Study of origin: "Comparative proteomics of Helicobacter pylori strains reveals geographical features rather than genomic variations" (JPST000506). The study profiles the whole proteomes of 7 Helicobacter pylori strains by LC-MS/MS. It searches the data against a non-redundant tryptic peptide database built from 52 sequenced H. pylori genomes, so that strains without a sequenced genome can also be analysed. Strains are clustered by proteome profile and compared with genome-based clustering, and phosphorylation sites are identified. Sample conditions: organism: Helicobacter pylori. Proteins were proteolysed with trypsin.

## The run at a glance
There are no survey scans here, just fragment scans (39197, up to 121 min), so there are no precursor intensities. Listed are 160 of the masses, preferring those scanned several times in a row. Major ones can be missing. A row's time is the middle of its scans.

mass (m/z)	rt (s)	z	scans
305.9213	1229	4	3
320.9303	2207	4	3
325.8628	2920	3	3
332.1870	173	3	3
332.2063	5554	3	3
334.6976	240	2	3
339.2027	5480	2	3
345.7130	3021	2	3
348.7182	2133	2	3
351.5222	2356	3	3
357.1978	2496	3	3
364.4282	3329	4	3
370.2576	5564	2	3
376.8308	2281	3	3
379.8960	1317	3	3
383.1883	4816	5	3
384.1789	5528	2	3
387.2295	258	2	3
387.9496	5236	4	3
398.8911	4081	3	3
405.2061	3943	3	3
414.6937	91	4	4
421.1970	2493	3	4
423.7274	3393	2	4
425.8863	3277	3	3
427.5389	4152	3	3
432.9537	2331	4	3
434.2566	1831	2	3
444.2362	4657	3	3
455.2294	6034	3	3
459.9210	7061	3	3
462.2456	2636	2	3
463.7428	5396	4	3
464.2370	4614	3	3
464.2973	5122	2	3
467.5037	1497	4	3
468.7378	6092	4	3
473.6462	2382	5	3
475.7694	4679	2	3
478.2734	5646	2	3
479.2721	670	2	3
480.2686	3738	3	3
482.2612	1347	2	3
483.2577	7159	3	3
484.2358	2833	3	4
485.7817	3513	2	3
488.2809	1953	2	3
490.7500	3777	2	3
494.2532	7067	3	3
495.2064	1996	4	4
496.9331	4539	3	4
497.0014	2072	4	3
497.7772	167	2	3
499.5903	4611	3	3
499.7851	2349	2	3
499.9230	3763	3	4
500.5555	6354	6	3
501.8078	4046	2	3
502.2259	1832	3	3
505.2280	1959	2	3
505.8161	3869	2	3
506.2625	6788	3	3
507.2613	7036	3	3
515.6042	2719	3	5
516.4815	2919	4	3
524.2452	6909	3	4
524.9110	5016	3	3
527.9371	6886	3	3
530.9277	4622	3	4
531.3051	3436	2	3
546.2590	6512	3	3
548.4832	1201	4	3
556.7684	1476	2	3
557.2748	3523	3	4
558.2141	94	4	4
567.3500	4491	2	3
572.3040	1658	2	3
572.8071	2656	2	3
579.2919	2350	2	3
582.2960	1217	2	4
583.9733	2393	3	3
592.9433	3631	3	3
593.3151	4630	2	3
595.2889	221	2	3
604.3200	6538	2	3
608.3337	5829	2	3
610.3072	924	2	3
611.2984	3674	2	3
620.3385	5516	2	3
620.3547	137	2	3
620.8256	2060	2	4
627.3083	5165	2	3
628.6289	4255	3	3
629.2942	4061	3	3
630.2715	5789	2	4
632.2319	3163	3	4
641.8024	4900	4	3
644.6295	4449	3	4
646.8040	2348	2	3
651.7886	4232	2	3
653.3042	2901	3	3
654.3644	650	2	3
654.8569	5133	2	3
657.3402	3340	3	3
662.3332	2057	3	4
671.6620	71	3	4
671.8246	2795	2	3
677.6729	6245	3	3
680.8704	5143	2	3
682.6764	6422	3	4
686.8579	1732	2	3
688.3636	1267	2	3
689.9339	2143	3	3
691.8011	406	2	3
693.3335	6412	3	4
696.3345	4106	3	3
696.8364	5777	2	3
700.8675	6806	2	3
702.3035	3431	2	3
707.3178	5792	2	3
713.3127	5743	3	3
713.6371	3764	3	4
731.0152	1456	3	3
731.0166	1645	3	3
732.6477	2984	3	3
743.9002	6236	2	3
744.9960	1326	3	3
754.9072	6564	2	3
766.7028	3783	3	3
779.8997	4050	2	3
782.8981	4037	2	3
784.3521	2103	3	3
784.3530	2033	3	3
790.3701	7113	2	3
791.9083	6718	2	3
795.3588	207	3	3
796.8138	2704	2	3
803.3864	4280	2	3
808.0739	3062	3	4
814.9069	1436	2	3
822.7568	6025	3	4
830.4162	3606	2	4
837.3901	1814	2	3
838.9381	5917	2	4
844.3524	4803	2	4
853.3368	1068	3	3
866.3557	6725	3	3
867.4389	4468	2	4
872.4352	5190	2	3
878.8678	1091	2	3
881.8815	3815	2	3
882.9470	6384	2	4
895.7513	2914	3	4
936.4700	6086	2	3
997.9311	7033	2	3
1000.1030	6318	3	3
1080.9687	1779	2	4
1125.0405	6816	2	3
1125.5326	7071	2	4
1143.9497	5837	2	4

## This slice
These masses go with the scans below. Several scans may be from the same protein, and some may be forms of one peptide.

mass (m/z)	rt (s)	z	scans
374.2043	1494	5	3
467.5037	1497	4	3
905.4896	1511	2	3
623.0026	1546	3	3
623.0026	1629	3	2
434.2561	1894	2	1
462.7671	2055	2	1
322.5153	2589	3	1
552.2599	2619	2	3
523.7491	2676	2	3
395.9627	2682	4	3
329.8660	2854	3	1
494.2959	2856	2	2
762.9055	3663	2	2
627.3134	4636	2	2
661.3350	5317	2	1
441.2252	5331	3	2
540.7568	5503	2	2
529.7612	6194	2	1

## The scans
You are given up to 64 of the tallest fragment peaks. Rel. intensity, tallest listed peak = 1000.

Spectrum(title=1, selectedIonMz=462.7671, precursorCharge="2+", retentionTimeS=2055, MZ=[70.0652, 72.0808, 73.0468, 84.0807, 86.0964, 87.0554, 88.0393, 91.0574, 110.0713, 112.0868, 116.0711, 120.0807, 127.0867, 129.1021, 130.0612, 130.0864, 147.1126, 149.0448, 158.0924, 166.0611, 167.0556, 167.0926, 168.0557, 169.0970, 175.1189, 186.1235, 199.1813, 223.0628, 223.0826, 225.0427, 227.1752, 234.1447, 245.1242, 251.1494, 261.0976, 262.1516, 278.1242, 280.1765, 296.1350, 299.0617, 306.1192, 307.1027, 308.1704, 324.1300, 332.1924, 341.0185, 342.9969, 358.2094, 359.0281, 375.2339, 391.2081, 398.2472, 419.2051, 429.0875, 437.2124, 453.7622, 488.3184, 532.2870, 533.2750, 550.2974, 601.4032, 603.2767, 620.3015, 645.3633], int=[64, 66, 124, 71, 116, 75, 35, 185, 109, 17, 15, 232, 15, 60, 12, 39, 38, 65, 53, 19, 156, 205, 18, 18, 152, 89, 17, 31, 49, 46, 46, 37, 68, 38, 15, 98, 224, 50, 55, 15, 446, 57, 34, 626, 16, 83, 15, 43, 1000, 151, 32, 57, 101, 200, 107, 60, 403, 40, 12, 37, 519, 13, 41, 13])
Fragment annotation: y1 +R 175.1189; y2 +S 262.1516; y3 +L 375.2339; y4 +L 488.3184; y5 +I 601.4032; y6^2 +H(cam) 398.2472; b2 +EH(cam) 324.1300; b3 +I 437.2124; b4 +L 550.2974; b5^2 +L 332.1924; y1-NH3 158.0924; y2-NH3 245.1242; y3-NH3 358.2094; b2-H2O 306.1192; b3-H2O 419.2051; b4-H2O 532.2870; a2 296.1350; precursor-H2O^2 453.7622; int(IL-CO) 199.1813; int(IL) 227.1752; int(H(cam)I-CO) 280.1765; int(H(cam)I) 308.1704; imm(L/I) 86.0964; imm(H) 110.0713; imm(R-NH3) 112.0868
Peptide call: EH(cam)ILLSR (prob. 70%)
Source protein: Elongation factor Tu (tuf, P56003), if the peptide is right

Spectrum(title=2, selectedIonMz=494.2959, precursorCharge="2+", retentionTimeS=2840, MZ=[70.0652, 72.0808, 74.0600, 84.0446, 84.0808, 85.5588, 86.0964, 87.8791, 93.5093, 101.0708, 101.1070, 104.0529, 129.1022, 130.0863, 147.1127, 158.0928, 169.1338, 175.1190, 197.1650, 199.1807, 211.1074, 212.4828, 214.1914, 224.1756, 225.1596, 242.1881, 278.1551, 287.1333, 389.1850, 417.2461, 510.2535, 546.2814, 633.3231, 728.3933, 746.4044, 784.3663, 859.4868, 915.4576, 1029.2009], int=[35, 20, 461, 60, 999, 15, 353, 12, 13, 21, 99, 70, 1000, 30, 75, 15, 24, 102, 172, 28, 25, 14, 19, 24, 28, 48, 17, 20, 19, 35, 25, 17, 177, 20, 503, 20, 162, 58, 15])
Fragment annotation: y1 +R 175.1190; y3 +IE 417.2461; y4 +E 546.2814; y5 +S 633.3231; y6 +L 746.4044; y7 +I 859.4868; b2 +KI 242.1881; y1-NH3 158.0928; y2-NH3 287.1333; y6-H2O 728.3933; b2-H2O 224.1756; b2-NH3 225.1596; a1 101.1070; a2 214.1914; imm(E-H2O) 84.0446; imm(K-NH3) 84.0808; imm(L/I) 86.0964
Peptide call: KILSEIER (prob. 99%)
Source protein: Chaperone protein HtpG (htpG, P56116)

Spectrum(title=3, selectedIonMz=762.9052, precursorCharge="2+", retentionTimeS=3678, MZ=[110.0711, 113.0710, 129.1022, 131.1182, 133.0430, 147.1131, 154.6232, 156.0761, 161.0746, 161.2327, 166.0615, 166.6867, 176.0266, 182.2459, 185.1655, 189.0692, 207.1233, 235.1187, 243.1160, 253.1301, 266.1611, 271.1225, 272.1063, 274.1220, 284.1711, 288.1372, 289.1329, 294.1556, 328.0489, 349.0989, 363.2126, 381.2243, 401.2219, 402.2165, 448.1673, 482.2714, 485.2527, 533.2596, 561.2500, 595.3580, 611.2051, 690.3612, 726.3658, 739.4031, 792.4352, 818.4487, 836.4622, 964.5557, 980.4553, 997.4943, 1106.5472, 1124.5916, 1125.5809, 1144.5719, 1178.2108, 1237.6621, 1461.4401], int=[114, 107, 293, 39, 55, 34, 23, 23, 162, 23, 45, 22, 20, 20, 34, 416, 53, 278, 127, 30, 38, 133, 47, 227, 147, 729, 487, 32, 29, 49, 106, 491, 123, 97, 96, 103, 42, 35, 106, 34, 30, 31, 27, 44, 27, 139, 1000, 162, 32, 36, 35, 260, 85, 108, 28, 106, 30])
Fragment annotation: y1 +K 147.1131; y2 +H 284.1711; y3 +P 381.2243; y4 +T 482.2714; y5 +I 595.3580; y7 +GS 739.4031; y8 +P 836.4622; y9 +K 964.5557; y10 +C(cam) 1124.5916; y11 +L 1237.6621; b2 +GM 189.0692; b3 +V 288.1372; b4 +L 401.2219; b5 +C(cam) 561.2500; b11 1144.5719; y1-H2O 129.1022; y2-H2O 266.1611; y3-H2O 363.2126; y8-H2O 818.4487; a2 161.0746; a5 533.2596; int(PH-CO) 207.1233; int(PH) 235.1187; int(LC(cam)) 274.1220; int(C(cam)K) 289.1329; int(LC(cam)K) 402.2165; imm(H) 110.0711; imm(C(cam)) 133.0430
Peptide call: GMVLC(cam)KPGSITPHK (prob. 99%)
Source protein: Elongation factor Tu (tuf, P56003)

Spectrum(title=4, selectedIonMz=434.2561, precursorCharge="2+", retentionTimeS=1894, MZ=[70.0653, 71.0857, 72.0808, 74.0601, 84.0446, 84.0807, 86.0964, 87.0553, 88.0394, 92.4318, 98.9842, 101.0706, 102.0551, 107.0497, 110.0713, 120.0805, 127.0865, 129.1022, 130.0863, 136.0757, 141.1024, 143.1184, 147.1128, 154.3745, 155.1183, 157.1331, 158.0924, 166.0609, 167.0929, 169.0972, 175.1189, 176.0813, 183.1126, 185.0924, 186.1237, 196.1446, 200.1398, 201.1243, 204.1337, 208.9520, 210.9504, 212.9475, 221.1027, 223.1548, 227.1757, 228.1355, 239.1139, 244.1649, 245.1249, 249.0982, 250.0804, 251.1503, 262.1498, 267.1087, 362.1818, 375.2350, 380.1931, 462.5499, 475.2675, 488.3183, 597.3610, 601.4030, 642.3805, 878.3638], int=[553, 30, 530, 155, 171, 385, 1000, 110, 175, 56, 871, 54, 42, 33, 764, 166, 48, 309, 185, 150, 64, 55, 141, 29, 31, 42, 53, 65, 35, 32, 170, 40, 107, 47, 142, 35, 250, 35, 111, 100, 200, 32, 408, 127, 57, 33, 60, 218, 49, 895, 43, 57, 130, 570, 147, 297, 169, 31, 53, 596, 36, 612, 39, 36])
Fragment annotation: y1 +R 175.1189; y2 +S 262.1498; y3 +L 375.2350; y4 +L 488.3183; y5 +I 601.4030; b2 +EH 267.1087; b3 +I 380.1931; y1-NH3 158.0924; y2-NH3 245.1249; b2-H2O 249.0982; b3-H2O 362.1818; b4-H2O 475.2675; a1 102.0551; a2 239.1139; int(LS-H2O) 183.1126; int(LS) 201.1243; int(HI-CO) 223.1548; int(IL) 227.1757; int(HI) 251.1503; imm(E-H2O) 84.0446; imm(L/I) 86.0964; imm(H) 110.0713
Peptide call: EHILLSR (prob. 99%)
Source protein: Elongation factor Tu (tuf, P56003)

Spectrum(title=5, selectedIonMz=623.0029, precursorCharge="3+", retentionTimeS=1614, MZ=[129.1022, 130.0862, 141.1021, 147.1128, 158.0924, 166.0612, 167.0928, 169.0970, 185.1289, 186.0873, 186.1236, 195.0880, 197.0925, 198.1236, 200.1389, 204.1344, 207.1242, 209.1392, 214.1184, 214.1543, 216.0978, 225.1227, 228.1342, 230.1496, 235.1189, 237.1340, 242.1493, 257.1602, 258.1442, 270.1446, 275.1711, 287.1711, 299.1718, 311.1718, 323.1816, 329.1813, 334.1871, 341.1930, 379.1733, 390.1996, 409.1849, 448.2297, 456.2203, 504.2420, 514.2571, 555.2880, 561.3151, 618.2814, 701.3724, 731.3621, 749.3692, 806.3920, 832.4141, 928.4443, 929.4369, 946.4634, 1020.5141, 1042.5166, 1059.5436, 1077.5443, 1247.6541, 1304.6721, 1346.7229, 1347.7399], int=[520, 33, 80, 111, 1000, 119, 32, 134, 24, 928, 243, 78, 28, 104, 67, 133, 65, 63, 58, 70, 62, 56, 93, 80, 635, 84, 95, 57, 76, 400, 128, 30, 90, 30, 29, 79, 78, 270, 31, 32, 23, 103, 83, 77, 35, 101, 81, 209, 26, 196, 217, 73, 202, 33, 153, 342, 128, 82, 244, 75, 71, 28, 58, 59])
Fragment annotation: y1 +K 147.1128; y2 +G 204.1344; y3 +H 341.1930; y4 +D 456.2203; y5 +V 555.2880; y6 +H(cam) 749.3692; y7 +G 806.3920; y9 +TI 1020.5141; y10 +G 1077.5443; y12 +NI 1304.6721; b2 +TK 230.1496; y1-H2O 129.1022; y1-NH3 130.0862; y2-H2O 186.1236; y3-H2O 323.1816; y6-H2O 731.3621
Peptide call: TKPHVNIGTIGH(cam)VDHGK (prob. 55%) or TKPH(cam)VNIGTIGHVDHGK (prob. 10%)
The peaks do not settle the modification site.
Source protein: Elongation factor Tu (tuf, P56003), if the peptide is right

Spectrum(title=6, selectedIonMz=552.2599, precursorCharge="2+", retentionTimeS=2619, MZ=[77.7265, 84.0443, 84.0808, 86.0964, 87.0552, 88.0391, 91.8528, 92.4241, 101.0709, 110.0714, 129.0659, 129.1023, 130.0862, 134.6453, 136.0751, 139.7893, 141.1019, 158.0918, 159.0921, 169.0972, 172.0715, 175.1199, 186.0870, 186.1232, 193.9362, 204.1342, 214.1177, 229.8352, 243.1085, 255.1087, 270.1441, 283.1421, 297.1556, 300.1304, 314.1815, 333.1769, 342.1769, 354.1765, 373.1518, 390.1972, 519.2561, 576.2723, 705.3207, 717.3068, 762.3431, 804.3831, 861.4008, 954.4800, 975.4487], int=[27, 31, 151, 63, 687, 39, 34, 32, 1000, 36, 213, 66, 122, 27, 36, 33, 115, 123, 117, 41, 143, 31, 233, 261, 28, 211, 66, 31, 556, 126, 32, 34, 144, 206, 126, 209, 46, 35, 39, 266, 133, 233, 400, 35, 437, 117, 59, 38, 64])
Fragment annotation: y2 +E(cam)K 333.1769; y3 +G 390.1972; y4 +W 576.2723; y5 +E 705.3207; y6 +G 762.3431; y7 +V 861.4008; y8 +N 975.4487; b2 +AG 129.0659; b3 +N 243.1085; b4 +V 342.1769; y1-H2O 129.1023; y1-NH3 130.0862; a2 101.0709; a4 314.1815; int(GN) 172.0715; int(NV-CO) 186.1232; int(NV) 214.1177; int(GEW) 373.1518; imm(E-H2O) 84.0443; imm(K-NH3) 84.0808; imm(N) 87.0552; imm(W) 159.0921
Peptide call: AGNVGEWGE(cam)K (prob. 45%) or AGNVGEWGEK(cam) (prob. 15%) or AGNVGE(cam)WGEK (prob. 10%)
The peaks do not settle the modification site.
Source protein: Elongation factor Tu (tuf, P56003), if the peptide is right

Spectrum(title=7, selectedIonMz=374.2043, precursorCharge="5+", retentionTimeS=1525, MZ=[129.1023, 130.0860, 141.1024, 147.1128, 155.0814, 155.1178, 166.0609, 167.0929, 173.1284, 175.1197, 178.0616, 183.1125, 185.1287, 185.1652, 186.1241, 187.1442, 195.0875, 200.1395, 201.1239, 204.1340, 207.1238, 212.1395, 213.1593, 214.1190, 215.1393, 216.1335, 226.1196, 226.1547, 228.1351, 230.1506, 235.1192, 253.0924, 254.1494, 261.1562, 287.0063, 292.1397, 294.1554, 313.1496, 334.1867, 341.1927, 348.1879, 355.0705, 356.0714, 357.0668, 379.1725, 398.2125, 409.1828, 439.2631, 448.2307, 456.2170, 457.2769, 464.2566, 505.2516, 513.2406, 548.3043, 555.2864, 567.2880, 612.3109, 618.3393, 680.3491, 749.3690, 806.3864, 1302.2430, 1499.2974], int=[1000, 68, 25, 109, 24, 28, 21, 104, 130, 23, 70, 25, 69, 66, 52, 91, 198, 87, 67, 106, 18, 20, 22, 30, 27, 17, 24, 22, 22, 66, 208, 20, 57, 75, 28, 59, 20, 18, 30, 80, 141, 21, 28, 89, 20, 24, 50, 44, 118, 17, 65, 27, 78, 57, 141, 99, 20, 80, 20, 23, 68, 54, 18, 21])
Fragment annotation: y1 +K 147.1128; y2 +G 204.1340; y3 +H(cam) 398.2125; y4 +D 513.2406; y5 +V 612.3109; y6 +H 749.3690; y7 +G 806.3864; b2 +TK 230.1506; b4 +PH 464.2566; b15^3 555.2864; y1-H2O 129.1023; y1-NH3 130.0860; y2-H2O 186.1241; b2-H2O 212.1395
Peptide call: TKPHVNIGTIGHVDH(cam)GK (prob. 30%) or TKPHVNIGTIGH(cam)VDHGK (prob. 25%) or TKPHVNIGTIGHVD(cam)HGK (prob. 20%)
The peaks do not settle the modification site.
Source protein: Elongation factor Tu (tuf, P56003), if the peptide is right

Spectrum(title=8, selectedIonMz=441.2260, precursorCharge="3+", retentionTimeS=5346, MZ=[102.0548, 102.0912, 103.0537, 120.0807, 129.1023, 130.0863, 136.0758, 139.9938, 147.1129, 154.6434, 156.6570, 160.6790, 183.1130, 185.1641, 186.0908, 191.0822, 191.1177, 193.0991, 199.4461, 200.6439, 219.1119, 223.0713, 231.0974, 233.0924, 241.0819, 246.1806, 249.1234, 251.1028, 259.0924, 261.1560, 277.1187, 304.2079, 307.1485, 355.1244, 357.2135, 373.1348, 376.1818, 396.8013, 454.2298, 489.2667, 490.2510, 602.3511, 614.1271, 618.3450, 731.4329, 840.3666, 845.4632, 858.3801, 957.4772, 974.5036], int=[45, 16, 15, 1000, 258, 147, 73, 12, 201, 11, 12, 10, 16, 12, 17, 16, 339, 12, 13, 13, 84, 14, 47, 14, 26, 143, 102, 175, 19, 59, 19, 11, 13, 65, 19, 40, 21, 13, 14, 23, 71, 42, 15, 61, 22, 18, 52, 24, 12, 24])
Fragment annotation: y1 +K 147.1129; y2 +V 246.1806; y4 +DE 490.2510; y5 +K 618.3450; y6 +L 731.4329; y7 +N 845.4632; y8 +E 974.5036; b2 +AF 219.1119; y1-H2O 129.1023; y1-NH3 130.0863; y3-H2O 357.2135; y8-NH3 957.4772; a2 191.1177; int(EE-CO) 231.0974; int(EE-H2O) 241.0819; int(FE-CO) 249.1234; int(EE) 259.0924; int(FE) 277.1187; int(EEN-H2O) 355.1244; int(EEN) 373.1348; imm(E) 102.0548; imm(F) 120.0807
Peptide call: AFEENLKDEVK (prob. 99%)
Source protein: a variant or close relative of Chaperone protein HtpG (htpG, P56116)

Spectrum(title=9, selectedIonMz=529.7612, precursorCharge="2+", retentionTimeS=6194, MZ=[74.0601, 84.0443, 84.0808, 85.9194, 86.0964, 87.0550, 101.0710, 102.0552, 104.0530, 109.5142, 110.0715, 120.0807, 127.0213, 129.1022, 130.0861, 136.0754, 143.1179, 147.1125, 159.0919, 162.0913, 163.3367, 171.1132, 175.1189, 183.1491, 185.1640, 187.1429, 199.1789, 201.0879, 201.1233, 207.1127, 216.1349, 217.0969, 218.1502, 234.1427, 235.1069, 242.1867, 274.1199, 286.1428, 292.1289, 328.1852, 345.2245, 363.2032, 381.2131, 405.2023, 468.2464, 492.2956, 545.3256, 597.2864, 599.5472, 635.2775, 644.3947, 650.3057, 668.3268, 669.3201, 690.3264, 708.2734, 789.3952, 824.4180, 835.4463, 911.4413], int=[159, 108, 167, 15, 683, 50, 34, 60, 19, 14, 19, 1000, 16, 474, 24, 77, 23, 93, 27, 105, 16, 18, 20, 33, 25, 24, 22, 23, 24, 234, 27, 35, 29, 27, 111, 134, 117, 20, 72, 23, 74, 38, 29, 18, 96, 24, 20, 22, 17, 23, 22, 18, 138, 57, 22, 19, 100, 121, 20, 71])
Fragment annotation: y1 +K 147.1125; y2 +S 234.1427; y3 +F 381.2131; y4 +S 468.2464; y5 +E 597.2864; y6 +A 668.3268; y8 +GV 824.4180; y9 +S 911.4413; b2 +FS 235.1069; b3 +G 292.1289; y1-H2O 129.1022; y1-NH3 130.0861; y2-H2O 216.1349; y3-H2O 363.2032; y6-H2O 650.3057; b2-H2O 217.0969; b3-H2O 274.1199; a2 207.1127; int(VA-CO) 143.1179; int(VA) 171.1132; int(AE) 201.0879; imm(E-H2O) 84.0443; imm(K-NH3) 84.0808; imm(E) 102.0552; imm(F) 120.0807
Peptide call: FSGVAESFSK (prob. 99%)
Source protein: Outer membrane protein (HPATCC43504_00981, A0AAD1DBB2)

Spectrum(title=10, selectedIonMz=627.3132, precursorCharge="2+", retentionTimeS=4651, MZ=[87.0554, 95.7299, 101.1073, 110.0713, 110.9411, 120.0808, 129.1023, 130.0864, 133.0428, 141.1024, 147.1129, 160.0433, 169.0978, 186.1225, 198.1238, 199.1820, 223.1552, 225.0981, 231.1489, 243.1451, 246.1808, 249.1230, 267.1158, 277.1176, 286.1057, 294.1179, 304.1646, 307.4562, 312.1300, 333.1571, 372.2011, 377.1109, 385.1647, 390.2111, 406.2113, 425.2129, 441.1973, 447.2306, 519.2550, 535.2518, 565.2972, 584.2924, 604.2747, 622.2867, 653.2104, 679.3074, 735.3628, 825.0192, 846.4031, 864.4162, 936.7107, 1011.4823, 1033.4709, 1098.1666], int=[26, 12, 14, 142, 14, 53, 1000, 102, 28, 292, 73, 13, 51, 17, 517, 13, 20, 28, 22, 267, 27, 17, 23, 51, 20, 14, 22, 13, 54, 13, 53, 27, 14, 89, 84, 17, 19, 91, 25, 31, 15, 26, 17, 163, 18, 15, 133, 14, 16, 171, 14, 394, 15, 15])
Fragment annotation: y1 +K 147.1129; y2 +V 246.1808; y3 +C(cam) 406.2113; y4 +E 535.2518; y5 +S 622.2867; y6 +I 735.3628; y7 +E 864.4162; y8 +F 1011.4823; b2 +(cam)-GK 243.1451; b3 +F 390.2111; b4 +E 519.2550; y1-H2O 129.1023; y1-NH3 130.0864; y5-H2O 604.2747; y7-H2O 846.4031; b3-H2O 372.2011; a1 87.0554; int(SEC(cam)) 377.1109; imm(K) 101.1073; imm(F) 120.0808; imm(C(cam)) 133.0428
Peptide call: (cam)-GKFEISEC(cam)VK (prob. 65%) or GK(cam)FEISEC(cam)VK (prob. 10%)
The peaks do not settle the modification site.
Source protein: Chaperone protein HtpG (htpG, P56116), if the peptide is right

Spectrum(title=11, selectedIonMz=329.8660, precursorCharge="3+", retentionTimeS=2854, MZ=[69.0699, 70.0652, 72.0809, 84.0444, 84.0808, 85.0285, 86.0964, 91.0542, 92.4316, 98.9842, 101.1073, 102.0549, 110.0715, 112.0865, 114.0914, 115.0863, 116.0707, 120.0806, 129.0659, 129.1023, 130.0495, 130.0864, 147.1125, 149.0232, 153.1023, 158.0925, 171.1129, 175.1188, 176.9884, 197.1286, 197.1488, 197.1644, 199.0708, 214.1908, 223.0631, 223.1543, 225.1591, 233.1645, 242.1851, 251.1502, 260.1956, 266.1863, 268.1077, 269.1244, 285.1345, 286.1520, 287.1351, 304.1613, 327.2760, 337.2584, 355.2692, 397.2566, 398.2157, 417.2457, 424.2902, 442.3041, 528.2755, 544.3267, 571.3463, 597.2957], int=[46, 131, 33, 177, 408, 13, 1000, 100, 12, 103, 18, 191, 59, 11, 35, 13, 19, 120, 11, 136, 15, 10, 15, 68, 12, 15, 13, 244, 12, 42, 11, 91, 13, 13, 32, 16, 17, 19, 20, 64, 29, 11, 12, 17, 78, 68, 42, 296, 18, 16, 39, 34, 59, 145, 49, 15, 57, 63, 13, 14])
The same neutral mass as scan 2, in a different charge state and at about the same time. Shared peaks include scan 2's b2, y1 and y3.
Fragment annotation: y1 +R 175.1188; y2 +E 304.1613; y3 +I 417.2457; b2 +KI 242.1851; b3 +L 355.2692; b4 +S 442.3041; b5 +E 571.3463; y1-NH3 158.0925; y2-H2O 286.1520; y2-NH3 287.1351; y4-H2O 528.2755; b2-NH3 225.1591; b3-H2O 337.2584; b4-H2O 424.2902; a1 101.1073; a2 214.1908; a3 327.2760; imm(E-H2O) 84.0444; imm(K-NH3) 84.0808; imm(L/I) 86.0964; imm(E) 102.0549; imm(R-NH3) 112.0865
Peptide call: KILSEIER (prob. 99%)
Source protein: Chaperone protein HtpG (htpG, P56116)

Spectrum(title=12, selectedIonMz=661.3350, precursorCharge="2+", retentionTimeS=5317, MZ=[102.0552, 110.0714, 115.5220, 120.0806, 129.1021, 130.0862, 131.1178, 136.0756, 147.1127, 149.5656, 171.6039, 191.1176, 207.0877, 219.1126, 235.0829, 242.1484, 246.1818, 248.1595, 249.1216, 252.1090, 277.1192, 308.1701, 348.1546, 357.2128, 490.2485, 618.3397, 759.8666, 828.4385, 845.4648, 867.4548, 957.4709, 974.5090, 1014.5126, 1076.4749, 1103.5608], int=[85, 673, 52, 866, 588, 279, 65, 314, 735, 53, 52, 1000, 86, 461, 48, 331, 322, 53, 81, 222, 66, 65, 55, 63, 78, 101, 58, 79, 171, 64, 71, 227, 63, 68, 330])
Same neutral mass as scan 8, at another charge and at about the same time. Recurring here: scan 8's b2, y1, y2, y4, y5, y7 and y8.
Fragment annotation: y1 +K 147.1127; y2 +V 246.1818; y4 +DE 490.2485; y5 +K 618.3397; y7 +NL 845.4648; y8 +E 974.5090; y9 +E 1103.5608; b2 +AF 219.1126; b3 +E 348.1546; b9 1076.4749; y1-H2O 129.1021; y1-NH3 130.0862; y3-H2O 357.2128; y7-NH3 828.4385; y8-NH3 957.4709; a2 191.1176; int(FE-CO) 249.1216; int(FE) 277.1192; imm(E) 102.0552; imm(F) 120.0806
Peptide call: AFEENLKDEVK (prob. 99%)
Source protein: a variant or close relative of Chaperone protein HtpG (htpG, P56116)

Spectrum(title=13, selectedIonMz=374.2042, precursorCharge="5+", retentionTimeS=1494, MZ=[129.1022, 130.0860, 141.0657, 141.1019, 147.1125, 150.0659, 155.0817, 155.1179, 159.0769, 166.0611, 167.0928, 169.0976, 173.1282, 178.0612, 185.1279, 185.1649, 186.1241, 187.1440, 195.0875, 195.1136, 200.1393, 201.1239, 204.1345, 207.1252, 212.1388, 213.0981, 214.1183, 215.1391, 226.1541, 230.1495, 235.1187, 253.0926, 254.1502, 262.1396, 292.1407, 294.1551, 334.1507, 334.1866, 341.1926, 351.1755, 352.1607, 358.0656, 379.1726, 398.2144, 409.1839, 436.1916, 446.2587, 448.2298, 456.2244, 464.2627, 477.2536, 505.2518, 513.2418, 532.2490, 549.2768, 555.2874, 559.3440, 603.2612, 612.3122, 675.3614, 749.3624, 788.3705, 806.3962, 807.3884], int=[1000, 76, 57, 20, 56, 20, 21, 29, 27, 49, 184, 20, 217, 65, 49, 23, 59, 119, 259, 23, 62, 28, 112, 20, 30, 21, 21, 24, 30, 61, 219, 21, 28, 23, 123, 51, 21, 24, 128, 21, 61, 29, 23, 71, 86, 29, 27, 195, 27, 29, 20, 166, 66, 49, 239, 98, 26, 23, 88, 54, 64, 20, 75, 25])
Fragment annotation: y1 +K 147.1125; y2 +G 204.1345; y3 +H(cam) 398.2144; y4 +D 513.2418; y5 +V 612.3122; y6 +H 749.3624; y7 +G 806.3962; b2 +TK 230.1495; b4 +PH 464.2627; b15^3 555.2874; y1-H2O 129.1022; y1-NH3 130.0860; y2-H2O 186.1241; y7-H2O 788.3705; b2-H2O 212.1388
Peptide call: TKPHVNIGTIGHVDH(cam)GK (prob. 45%) or TKPHVNIGTIGH(cam)VDHGK (prob. 15%) or TKPHVNIGTIGHVD(cam)HGK (prob. 15%)
The peaks do not settle the modification site.
Source protein: Elongation factor Tu (tuf, P56003), if the peptide is right

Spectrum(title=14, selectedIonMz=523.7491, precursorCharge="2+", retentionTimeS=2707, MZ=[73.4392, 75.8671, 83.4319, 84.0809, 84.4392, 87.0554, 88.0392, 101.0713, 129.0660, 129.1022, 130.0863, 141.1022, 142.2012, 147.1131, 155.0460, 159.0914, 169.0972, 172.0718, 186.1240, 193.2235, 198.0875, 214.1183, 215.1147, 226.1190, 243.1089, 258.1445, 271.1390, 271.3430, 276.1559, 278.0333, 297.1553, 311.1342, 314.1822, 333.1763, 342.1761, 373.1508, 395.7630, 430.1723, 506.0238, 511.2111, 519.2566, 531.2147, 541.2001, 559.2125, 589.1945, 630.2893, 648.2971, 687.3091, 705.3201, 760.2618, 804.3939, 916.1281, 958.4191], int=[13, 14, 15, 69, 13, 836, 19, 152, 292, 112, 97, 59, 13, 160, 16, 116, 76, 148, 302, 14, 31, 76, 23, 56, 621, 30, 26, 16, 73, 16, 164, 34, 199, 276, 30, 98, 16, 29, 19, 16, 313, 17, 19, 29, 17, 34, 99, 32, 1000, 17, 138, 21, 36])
Fragment annotation: y1 +K 147.1131; y2 +E 276.1559; y3 +G 333.1763; y4 +W 519.2566; y5 +E 648.2971; y6 +G 705.3201; y7 +V 804.3939; b2 +AG 129.0660; b3 +N 243.1089; b4 +V 342.1761; y1-H2O 129.1022; y1-NH3 130.0863; y2-H2O 258.1445; y5-H2O 630.2893; y6-H2O 687.3091; y9-NH3 958.4191; b6-NH3 511.2111; a2 101.0713; a3 215.1147; a4 314.1822; int(GN) 172.0718; int(NV-CO) 186.1240; int(NV) 214.1183; int(GNV) 271.1390; int(GEW) 373.1508; int(GEWG) 430.1723; imm(K-NH3) 84.0809; imm(N) 87.0554; imm(W) 159.0914
Peptide call: AGNVGEWGEK (prob. 99%)
Source protein: Elongation factor Tu (tuf, P56003)

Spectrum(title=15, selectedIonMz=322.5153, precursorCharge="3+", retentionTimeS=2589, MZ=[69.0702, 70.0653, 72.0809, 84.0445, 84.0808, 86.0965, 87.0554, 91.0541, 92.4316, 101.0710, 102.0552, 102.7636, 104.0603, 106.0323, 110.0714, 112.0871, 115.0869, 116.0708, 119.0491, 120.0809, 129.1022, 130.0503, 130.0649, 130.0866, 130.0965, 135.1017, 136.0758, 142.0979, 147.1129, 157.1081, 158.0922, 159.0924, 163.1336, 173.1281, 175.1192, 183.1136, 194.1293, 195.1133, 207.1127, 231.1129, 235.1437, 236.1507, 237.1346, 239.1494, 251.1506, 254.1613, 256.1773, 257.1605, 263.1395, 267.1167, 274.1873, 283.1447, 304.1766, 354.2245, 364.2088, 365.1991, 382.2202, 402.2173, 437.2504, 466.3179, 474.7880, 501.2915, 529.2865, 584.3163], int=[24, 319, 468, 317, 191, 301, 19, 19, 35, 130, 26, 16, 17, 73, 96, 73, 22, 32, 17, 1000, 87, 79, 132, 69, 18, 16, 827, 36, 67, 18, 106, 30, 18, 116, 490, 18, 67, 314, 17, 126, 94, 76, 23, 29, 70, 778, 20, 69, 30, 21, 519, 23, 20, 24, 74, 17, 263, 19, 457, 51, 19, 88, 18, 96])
Fragment annotation: y1 +R 175.1192; y2 +V 274.1873; y3 +Y 437.2504; y4 +F 584.3163; b2 +RP 254.1613; b3 +Q 382.2202; b4 +F 529.2865; y1-H2O 157.1081; y1-NH3 158.0922; y2-H2O 256.1773; y2-NH3 257.1605; b2-H2O 236.1507; b2-NH3 237.1346; b3-H2O 364.2088; a3 354.2245; a4 501.2915; int(YV-CO) 235.1437; int(YV) 263.1395; imm(P) 70.0653; imm(V) 72.0809; imm(Q-NH3) 84.0445; imm(Q) 101.0710; imm(R-NH3) 112.0871; imm(F) 120.0809; imm(Y) 136.0758
Peptide call: RPQFYVR (prob. 98%)
Source protein: Elongation factor Tu (tuf, P56003)

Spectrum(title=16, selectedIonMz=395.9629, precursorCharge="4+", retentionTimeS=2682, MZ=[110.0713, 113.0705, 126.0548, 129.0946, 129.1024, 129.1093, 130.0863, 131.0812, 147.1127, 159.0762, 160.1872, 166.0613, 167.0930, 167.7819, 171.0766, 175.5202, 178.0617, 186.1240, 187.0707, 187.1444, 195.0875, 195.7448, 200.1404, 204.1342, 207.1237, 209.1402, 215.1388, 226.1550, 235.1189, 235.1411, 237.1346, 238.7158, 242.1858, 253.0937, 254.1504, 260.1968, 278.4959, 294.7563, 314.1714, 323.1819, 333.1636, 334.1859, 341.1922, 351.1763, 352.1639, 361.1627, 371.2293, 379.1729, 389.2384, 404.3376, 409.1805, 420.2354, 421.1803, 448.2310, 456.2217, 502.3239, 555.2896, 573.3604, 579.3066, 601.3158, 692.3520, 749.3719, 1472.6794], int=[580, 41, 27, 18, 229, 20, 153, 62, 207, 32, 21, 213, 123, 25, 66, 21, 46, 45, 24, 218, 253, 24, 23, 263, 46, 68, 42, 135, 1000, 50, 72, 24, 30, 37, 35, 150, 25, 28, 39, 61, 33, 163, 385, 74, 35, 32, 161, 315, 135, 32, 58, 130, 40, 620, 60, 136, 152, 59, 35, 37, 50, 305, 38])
Fragment annotation: y1 +K 147.1127; y2 +G 204.1342; y3 +H 341.1922; y4 +D 456.2217; y5 +V 555.2896; y6 +H 692.3520; y7 +G 749.3719; b2 +PH 235.1189; b3 +V 334.1859; b4 +N 448.2310; y1-H2O 129.1024; y1-NH3 130.0863; y2-H2O 186.1240; y3-H2O 323.1819; b6-NH3 601.3158; a2 207.1237; a4 420.2354; int(GT-CO) 131.0812; int(GT) 159.0762; int(GH-CO) 167.0930; int(TI-CO) 187.1444; int(GH) 195.0875; int(HV-CO) 209.1402; int(TI) 215.1388; int(HV) 237.1346; int(DH) 253.0937; int(HVN) 351.1763; int(HVD) 352.1639; int(GHVD) 409.1805; imm(H) 110.0713
Peptide call: PHVNIGTIGHVDHGK (prob. 99%)
Source protein: Elongation factor Tu (tuf, P56003)

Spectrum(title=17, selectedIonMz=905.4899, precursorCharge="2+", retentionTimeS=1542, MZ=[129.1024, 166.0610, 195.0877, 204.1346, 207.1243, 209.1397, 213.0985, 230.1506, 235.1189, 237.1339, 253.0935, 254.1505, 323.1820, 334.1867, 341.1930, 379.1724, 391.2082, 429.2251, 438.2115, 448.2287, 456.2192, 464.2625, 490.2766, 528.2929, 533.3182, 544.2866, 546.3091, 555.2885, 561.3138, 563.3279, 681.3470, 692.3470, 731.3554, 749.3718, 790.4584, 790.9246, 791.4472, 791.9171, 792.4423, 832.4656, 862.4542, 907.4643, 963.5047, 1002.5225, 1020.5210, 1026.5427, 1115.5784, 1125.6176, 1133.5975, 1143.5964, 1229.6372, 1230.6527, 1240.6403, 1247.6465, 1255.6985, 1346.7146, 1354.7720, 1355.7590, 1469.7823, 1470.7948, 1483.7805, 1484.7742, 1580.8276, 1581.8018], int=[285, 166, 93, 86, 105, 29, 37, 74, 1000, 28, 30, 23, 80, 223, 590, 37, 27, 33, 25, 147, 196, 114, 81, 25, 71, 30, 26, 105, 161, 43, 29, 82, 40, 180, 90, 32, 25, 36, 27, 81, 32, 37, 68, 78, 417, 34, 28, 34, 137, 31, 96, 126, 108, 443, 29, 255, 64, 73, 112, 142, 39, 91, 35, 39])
Relative to scan 16, this peptide measures about 229.14 Da heavier. Recurring here: that scan's y2, y3, y4, y5, y6 and y7. Moved by the same mass: scan 16's b2 to 464.2625 (b4 here), b3 to 563.3279 (b5 here).
Fragment annotation: y2 +GK 204.1346; y3 +H 341.1930; y4 +D 456.2192; y5 +V 555.2885; y6 +H 692.3470; y7 +G 749.3718; y8 +I 862.4542; y9 +T 963.5047; y10 +G 1020.5210; y11 +I 1133.5975; y12 +N 1247.6465; y13 +V 1346.7146; y14 +H 1483.7805; y15 +P 1580.8276; y15^2 790.9246; b2 +TK 230.1506; b4 +PH 464.2625; b5 +V 563.3279; b7 +NI 790.4584; b12 1255.6985; b13 +V 1354.7720; b14 +D 1469.7823; y1-H2O 129.1024; y3-H2O 323.1820; y4-H2O 438.2115; y7-H2O 731.3554; y10-H2O 1002.5225; y11-H2O 1115.5784; y12-H2O 1229.6372; b5-NH3 546.3091; int(GH) 195.0877; int(PH-CO) 207.1243; int(HV-CO) 209.1397; int(PH) 235.1189; int(HV) 237.1339; int(DH) 253.0935; int(PHV) 334.1867; int(PHVN) 448.2287; int(PHVNI) 561.3138; b14 iso1 1470.7948
Peptide call: TKPHVNIGTIGHVDHGK (prob. 99%)
Source protein: Elongation factor Tu (tuf, P56003)

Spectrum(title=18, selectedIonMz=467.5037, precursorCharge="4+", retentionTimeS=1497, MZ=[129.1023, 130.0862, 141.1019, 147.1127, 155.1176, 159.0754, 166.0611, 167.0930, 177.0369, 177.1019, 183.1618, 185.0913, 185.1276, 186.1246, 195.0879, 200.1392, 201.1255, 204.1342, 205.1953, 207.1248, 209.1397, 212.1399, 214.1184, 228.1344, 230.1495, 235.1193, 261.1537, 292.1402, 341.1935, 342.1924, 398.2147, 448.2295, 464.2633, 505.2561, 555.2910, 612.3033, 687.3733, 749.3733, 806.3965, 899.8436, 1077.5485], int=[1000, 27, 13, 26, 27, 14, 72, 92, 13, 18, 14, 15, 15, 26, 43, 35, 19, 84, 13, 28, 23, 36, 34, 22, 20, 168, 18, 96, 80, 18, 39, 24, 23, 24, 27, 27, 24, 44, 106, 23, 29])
Compared with scan 17, the neutral mass is about 57.02 Da heavier. Recurring here: that scan's b2, b4, y2, y3 and y5. Shifted by that mass: scan 17's y6 to 749.3733, y7 to 806.3965, y10 to 1077.5485.
Fragment annotation: y1 +K 147.1127; y2 +G 204.1342; y3 +H 341.1935; y5 +VD 555.2910; y6 +H(cam) 749.3733; y7 +G 806.3965; y10 +GTI 1077.5485; b2 +TK 230.1495; b4 +PH 464.2633; y1-H2O 129.1023; y1-NH3 130.0862; y2-H2O 186.1246; b2-H2O 212.1399; int(PHVN) 448.2295
Peptide call: TKPHVNIGTIGH(cam)VDHGK (prob. 50%) or TKPHVNIGTIGHVDH(cam)GK (prob. 15%) or TKPHVNIGTIGHVD(cam)HGK (prob. 5%)
The peaks do not settle the modification site.
Source protein: Elongation factor Tu (tuf, P56003), if the peptide is right

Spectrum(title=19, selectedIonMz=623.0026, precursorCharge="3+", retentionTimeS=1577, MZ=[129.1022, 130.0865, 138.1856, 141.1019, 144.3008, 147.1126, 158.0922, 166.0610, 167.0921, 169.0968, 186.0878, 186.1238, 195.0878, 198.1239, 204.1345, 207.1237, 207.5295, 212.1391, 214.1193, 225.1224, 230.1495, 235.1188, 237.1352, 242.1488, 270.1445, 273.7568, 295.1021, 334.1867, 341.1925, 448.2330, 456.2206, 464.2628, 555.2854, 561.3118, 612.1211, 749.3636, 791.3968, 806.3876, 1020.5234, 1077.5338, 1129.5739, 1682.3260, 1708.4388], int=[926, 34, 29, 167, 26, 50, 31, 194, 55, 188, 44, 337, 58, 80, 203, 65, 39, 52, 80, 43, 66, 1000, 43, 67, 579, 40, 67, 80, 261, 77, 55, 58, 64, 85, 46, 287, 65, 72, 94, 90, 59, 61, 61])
Compared with scan 17, this peptide measures about 57.02 Da heavier. The peaks in common include scan 17's b2, b4, y2, y3, y4 and y5. Moved by the same mass: that scan's y6 to 749.3636, y7 to 806.3876, y9 to 1020.5234, y10 to 1077.5338.
Fragment annotation: y1 +K 147.1126; y2 +G 204.1345; y3 +H 341.1925; y4 +D 456.2206; y5 +V 555.2854; y6 +H(cam) 749.3636; y7 +G 806.3876; y9 +TI 1020.5234; y10 +G 1077.5338; b2 +TK 230.1495; b4 +PH 464.2628; y1-H2O 129.1022; y1-NH3 130.0865; y2-H2O 186.1238; b2-H2O 212.1391; int(PHV) 334.1867; int(PHVN) 448.2330; int(PHVNI) 561.3118
Peptide call: TKPHVNIGTIGH(cam)VDHGK (prob. 90%)
Source protein: Elongation factor Tu (tuf, P56003)

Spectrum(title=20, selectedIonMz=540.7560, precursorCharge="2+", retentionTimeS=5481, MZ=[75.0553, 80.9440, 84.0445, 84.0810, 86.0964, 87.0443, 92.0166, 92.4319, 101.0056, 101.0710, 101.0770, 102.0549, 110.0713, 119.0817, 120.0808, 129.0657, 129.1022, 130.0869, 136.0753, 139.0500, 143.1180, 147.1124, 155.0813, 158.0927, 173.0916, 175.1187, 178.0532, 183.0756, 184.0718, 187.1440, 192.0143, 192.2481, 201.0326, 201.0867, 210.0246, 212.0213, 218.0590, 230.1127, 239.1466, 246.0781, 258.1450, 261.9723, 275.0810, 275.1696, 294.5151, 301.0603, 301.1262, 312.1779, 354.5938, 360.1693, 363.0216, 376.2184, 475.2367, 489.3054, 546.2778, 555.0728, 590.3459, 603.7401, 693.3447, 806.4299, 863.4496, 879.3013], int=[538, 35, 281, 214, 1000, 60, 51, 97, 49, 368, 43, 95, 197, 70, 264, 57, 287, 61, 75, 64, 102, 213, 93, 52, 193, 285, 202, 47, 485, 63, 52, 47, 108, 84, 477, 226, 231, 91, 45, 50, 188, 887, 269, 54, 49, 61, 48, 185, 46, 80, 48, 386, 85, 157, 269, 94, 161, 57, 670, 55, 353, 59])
Fragment annotation: y1 +R 175.1187; y2 +H 312.1779; y3 +Y 475.2367; y4 +A 546.2778; y5 +F 693.3447; y6 +I 806.4299; y7 +G 863.4496; b2 +GC(cam) 218.0590; b3 +G 275.0810; y1-NH3 158.0927; imm(L/I) 86.0964; imm(H) 110.0713; imm(F) 120.0808; imm(Y) 136.0753
Peptide call: GC(cam)GIFAYHR (prob. 99%)
Source protein: Class II aldolase/adducin N-terminal domain-containing protein (C2842_00600, A0AAN1K363)

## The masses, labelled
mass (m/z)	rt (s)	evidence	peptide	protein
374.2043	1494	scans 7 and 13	TKPHVNIGTIGHVDH(cam)GK (only a guess)	tuf, if the peptide is right
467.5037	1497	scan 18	TKPHVNIGTIGH(cam)VDHGK (uncertain)	tuf, if the peptide is right
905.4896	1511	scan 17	TKPHVNIGTIGHVDHGK	tuf
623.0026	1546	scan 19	TKPHVNIGTIGH(cam)VDHGK	tuf
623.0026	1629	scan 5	TKPHVNIGTIGH(cam)VDHGK (uncertain)	tuf, if the peptide is right
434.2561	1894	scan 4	EHILLSR	tuf
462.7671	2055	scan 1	EH(cam)ILLSR (uncertain)	tuf, if the peptide is right
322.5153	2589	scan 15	RPQFYVR	tuf
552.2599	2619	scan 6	AGNVGEWGE(cam)K (only a guess)	tuf, if the peptide is right
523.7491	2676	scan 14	AGNVGEWGEK	tuf
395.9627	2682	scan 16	PHVNIGTIGHVDHGK	tuf
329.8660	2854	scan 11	KILSEIER	htpG
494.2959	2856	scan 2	KILSEIER	htpG
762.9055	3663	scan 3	GMVLC(cam)KPGSITPHK	tuf
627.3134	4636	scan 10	(cam)-GKFEISEC(cam)VK (uncertain)	htpG, if the peptide is right
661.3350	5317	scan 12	AFEENLKDEVK	a variant or close relative of htpG
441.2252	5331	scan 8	AFEENLKDEVK	a variant or close relative of htpG
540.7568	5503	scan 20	GC(cam)GIFAYHR	Class II aldolase/adducin N-terminal domain-containing protein (A0AAN1K363)
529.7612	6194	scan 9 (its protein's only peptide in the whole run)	FSGVAESFSK	Outer membrane protein (A0AAD1DBB2) (rests on one peptide)

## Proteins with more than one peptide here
- Scans 2, 8, 11 and 12: 2 peptides of Chaperone protein HtpG (htpG, P56116) or of its close relatives. Scan 10 may belong here too.
- Scans 3, 4, 14, 15, 16, 17 and 19: 6 peptides of Elongation factor Tu (tuf, P56003). These scans cover residues 9-25, 118-124, 184-193, 295-308 and 333-339 of its 399 residues. Scans 1, 5, 6, 7, 13 and 18 may belong here too.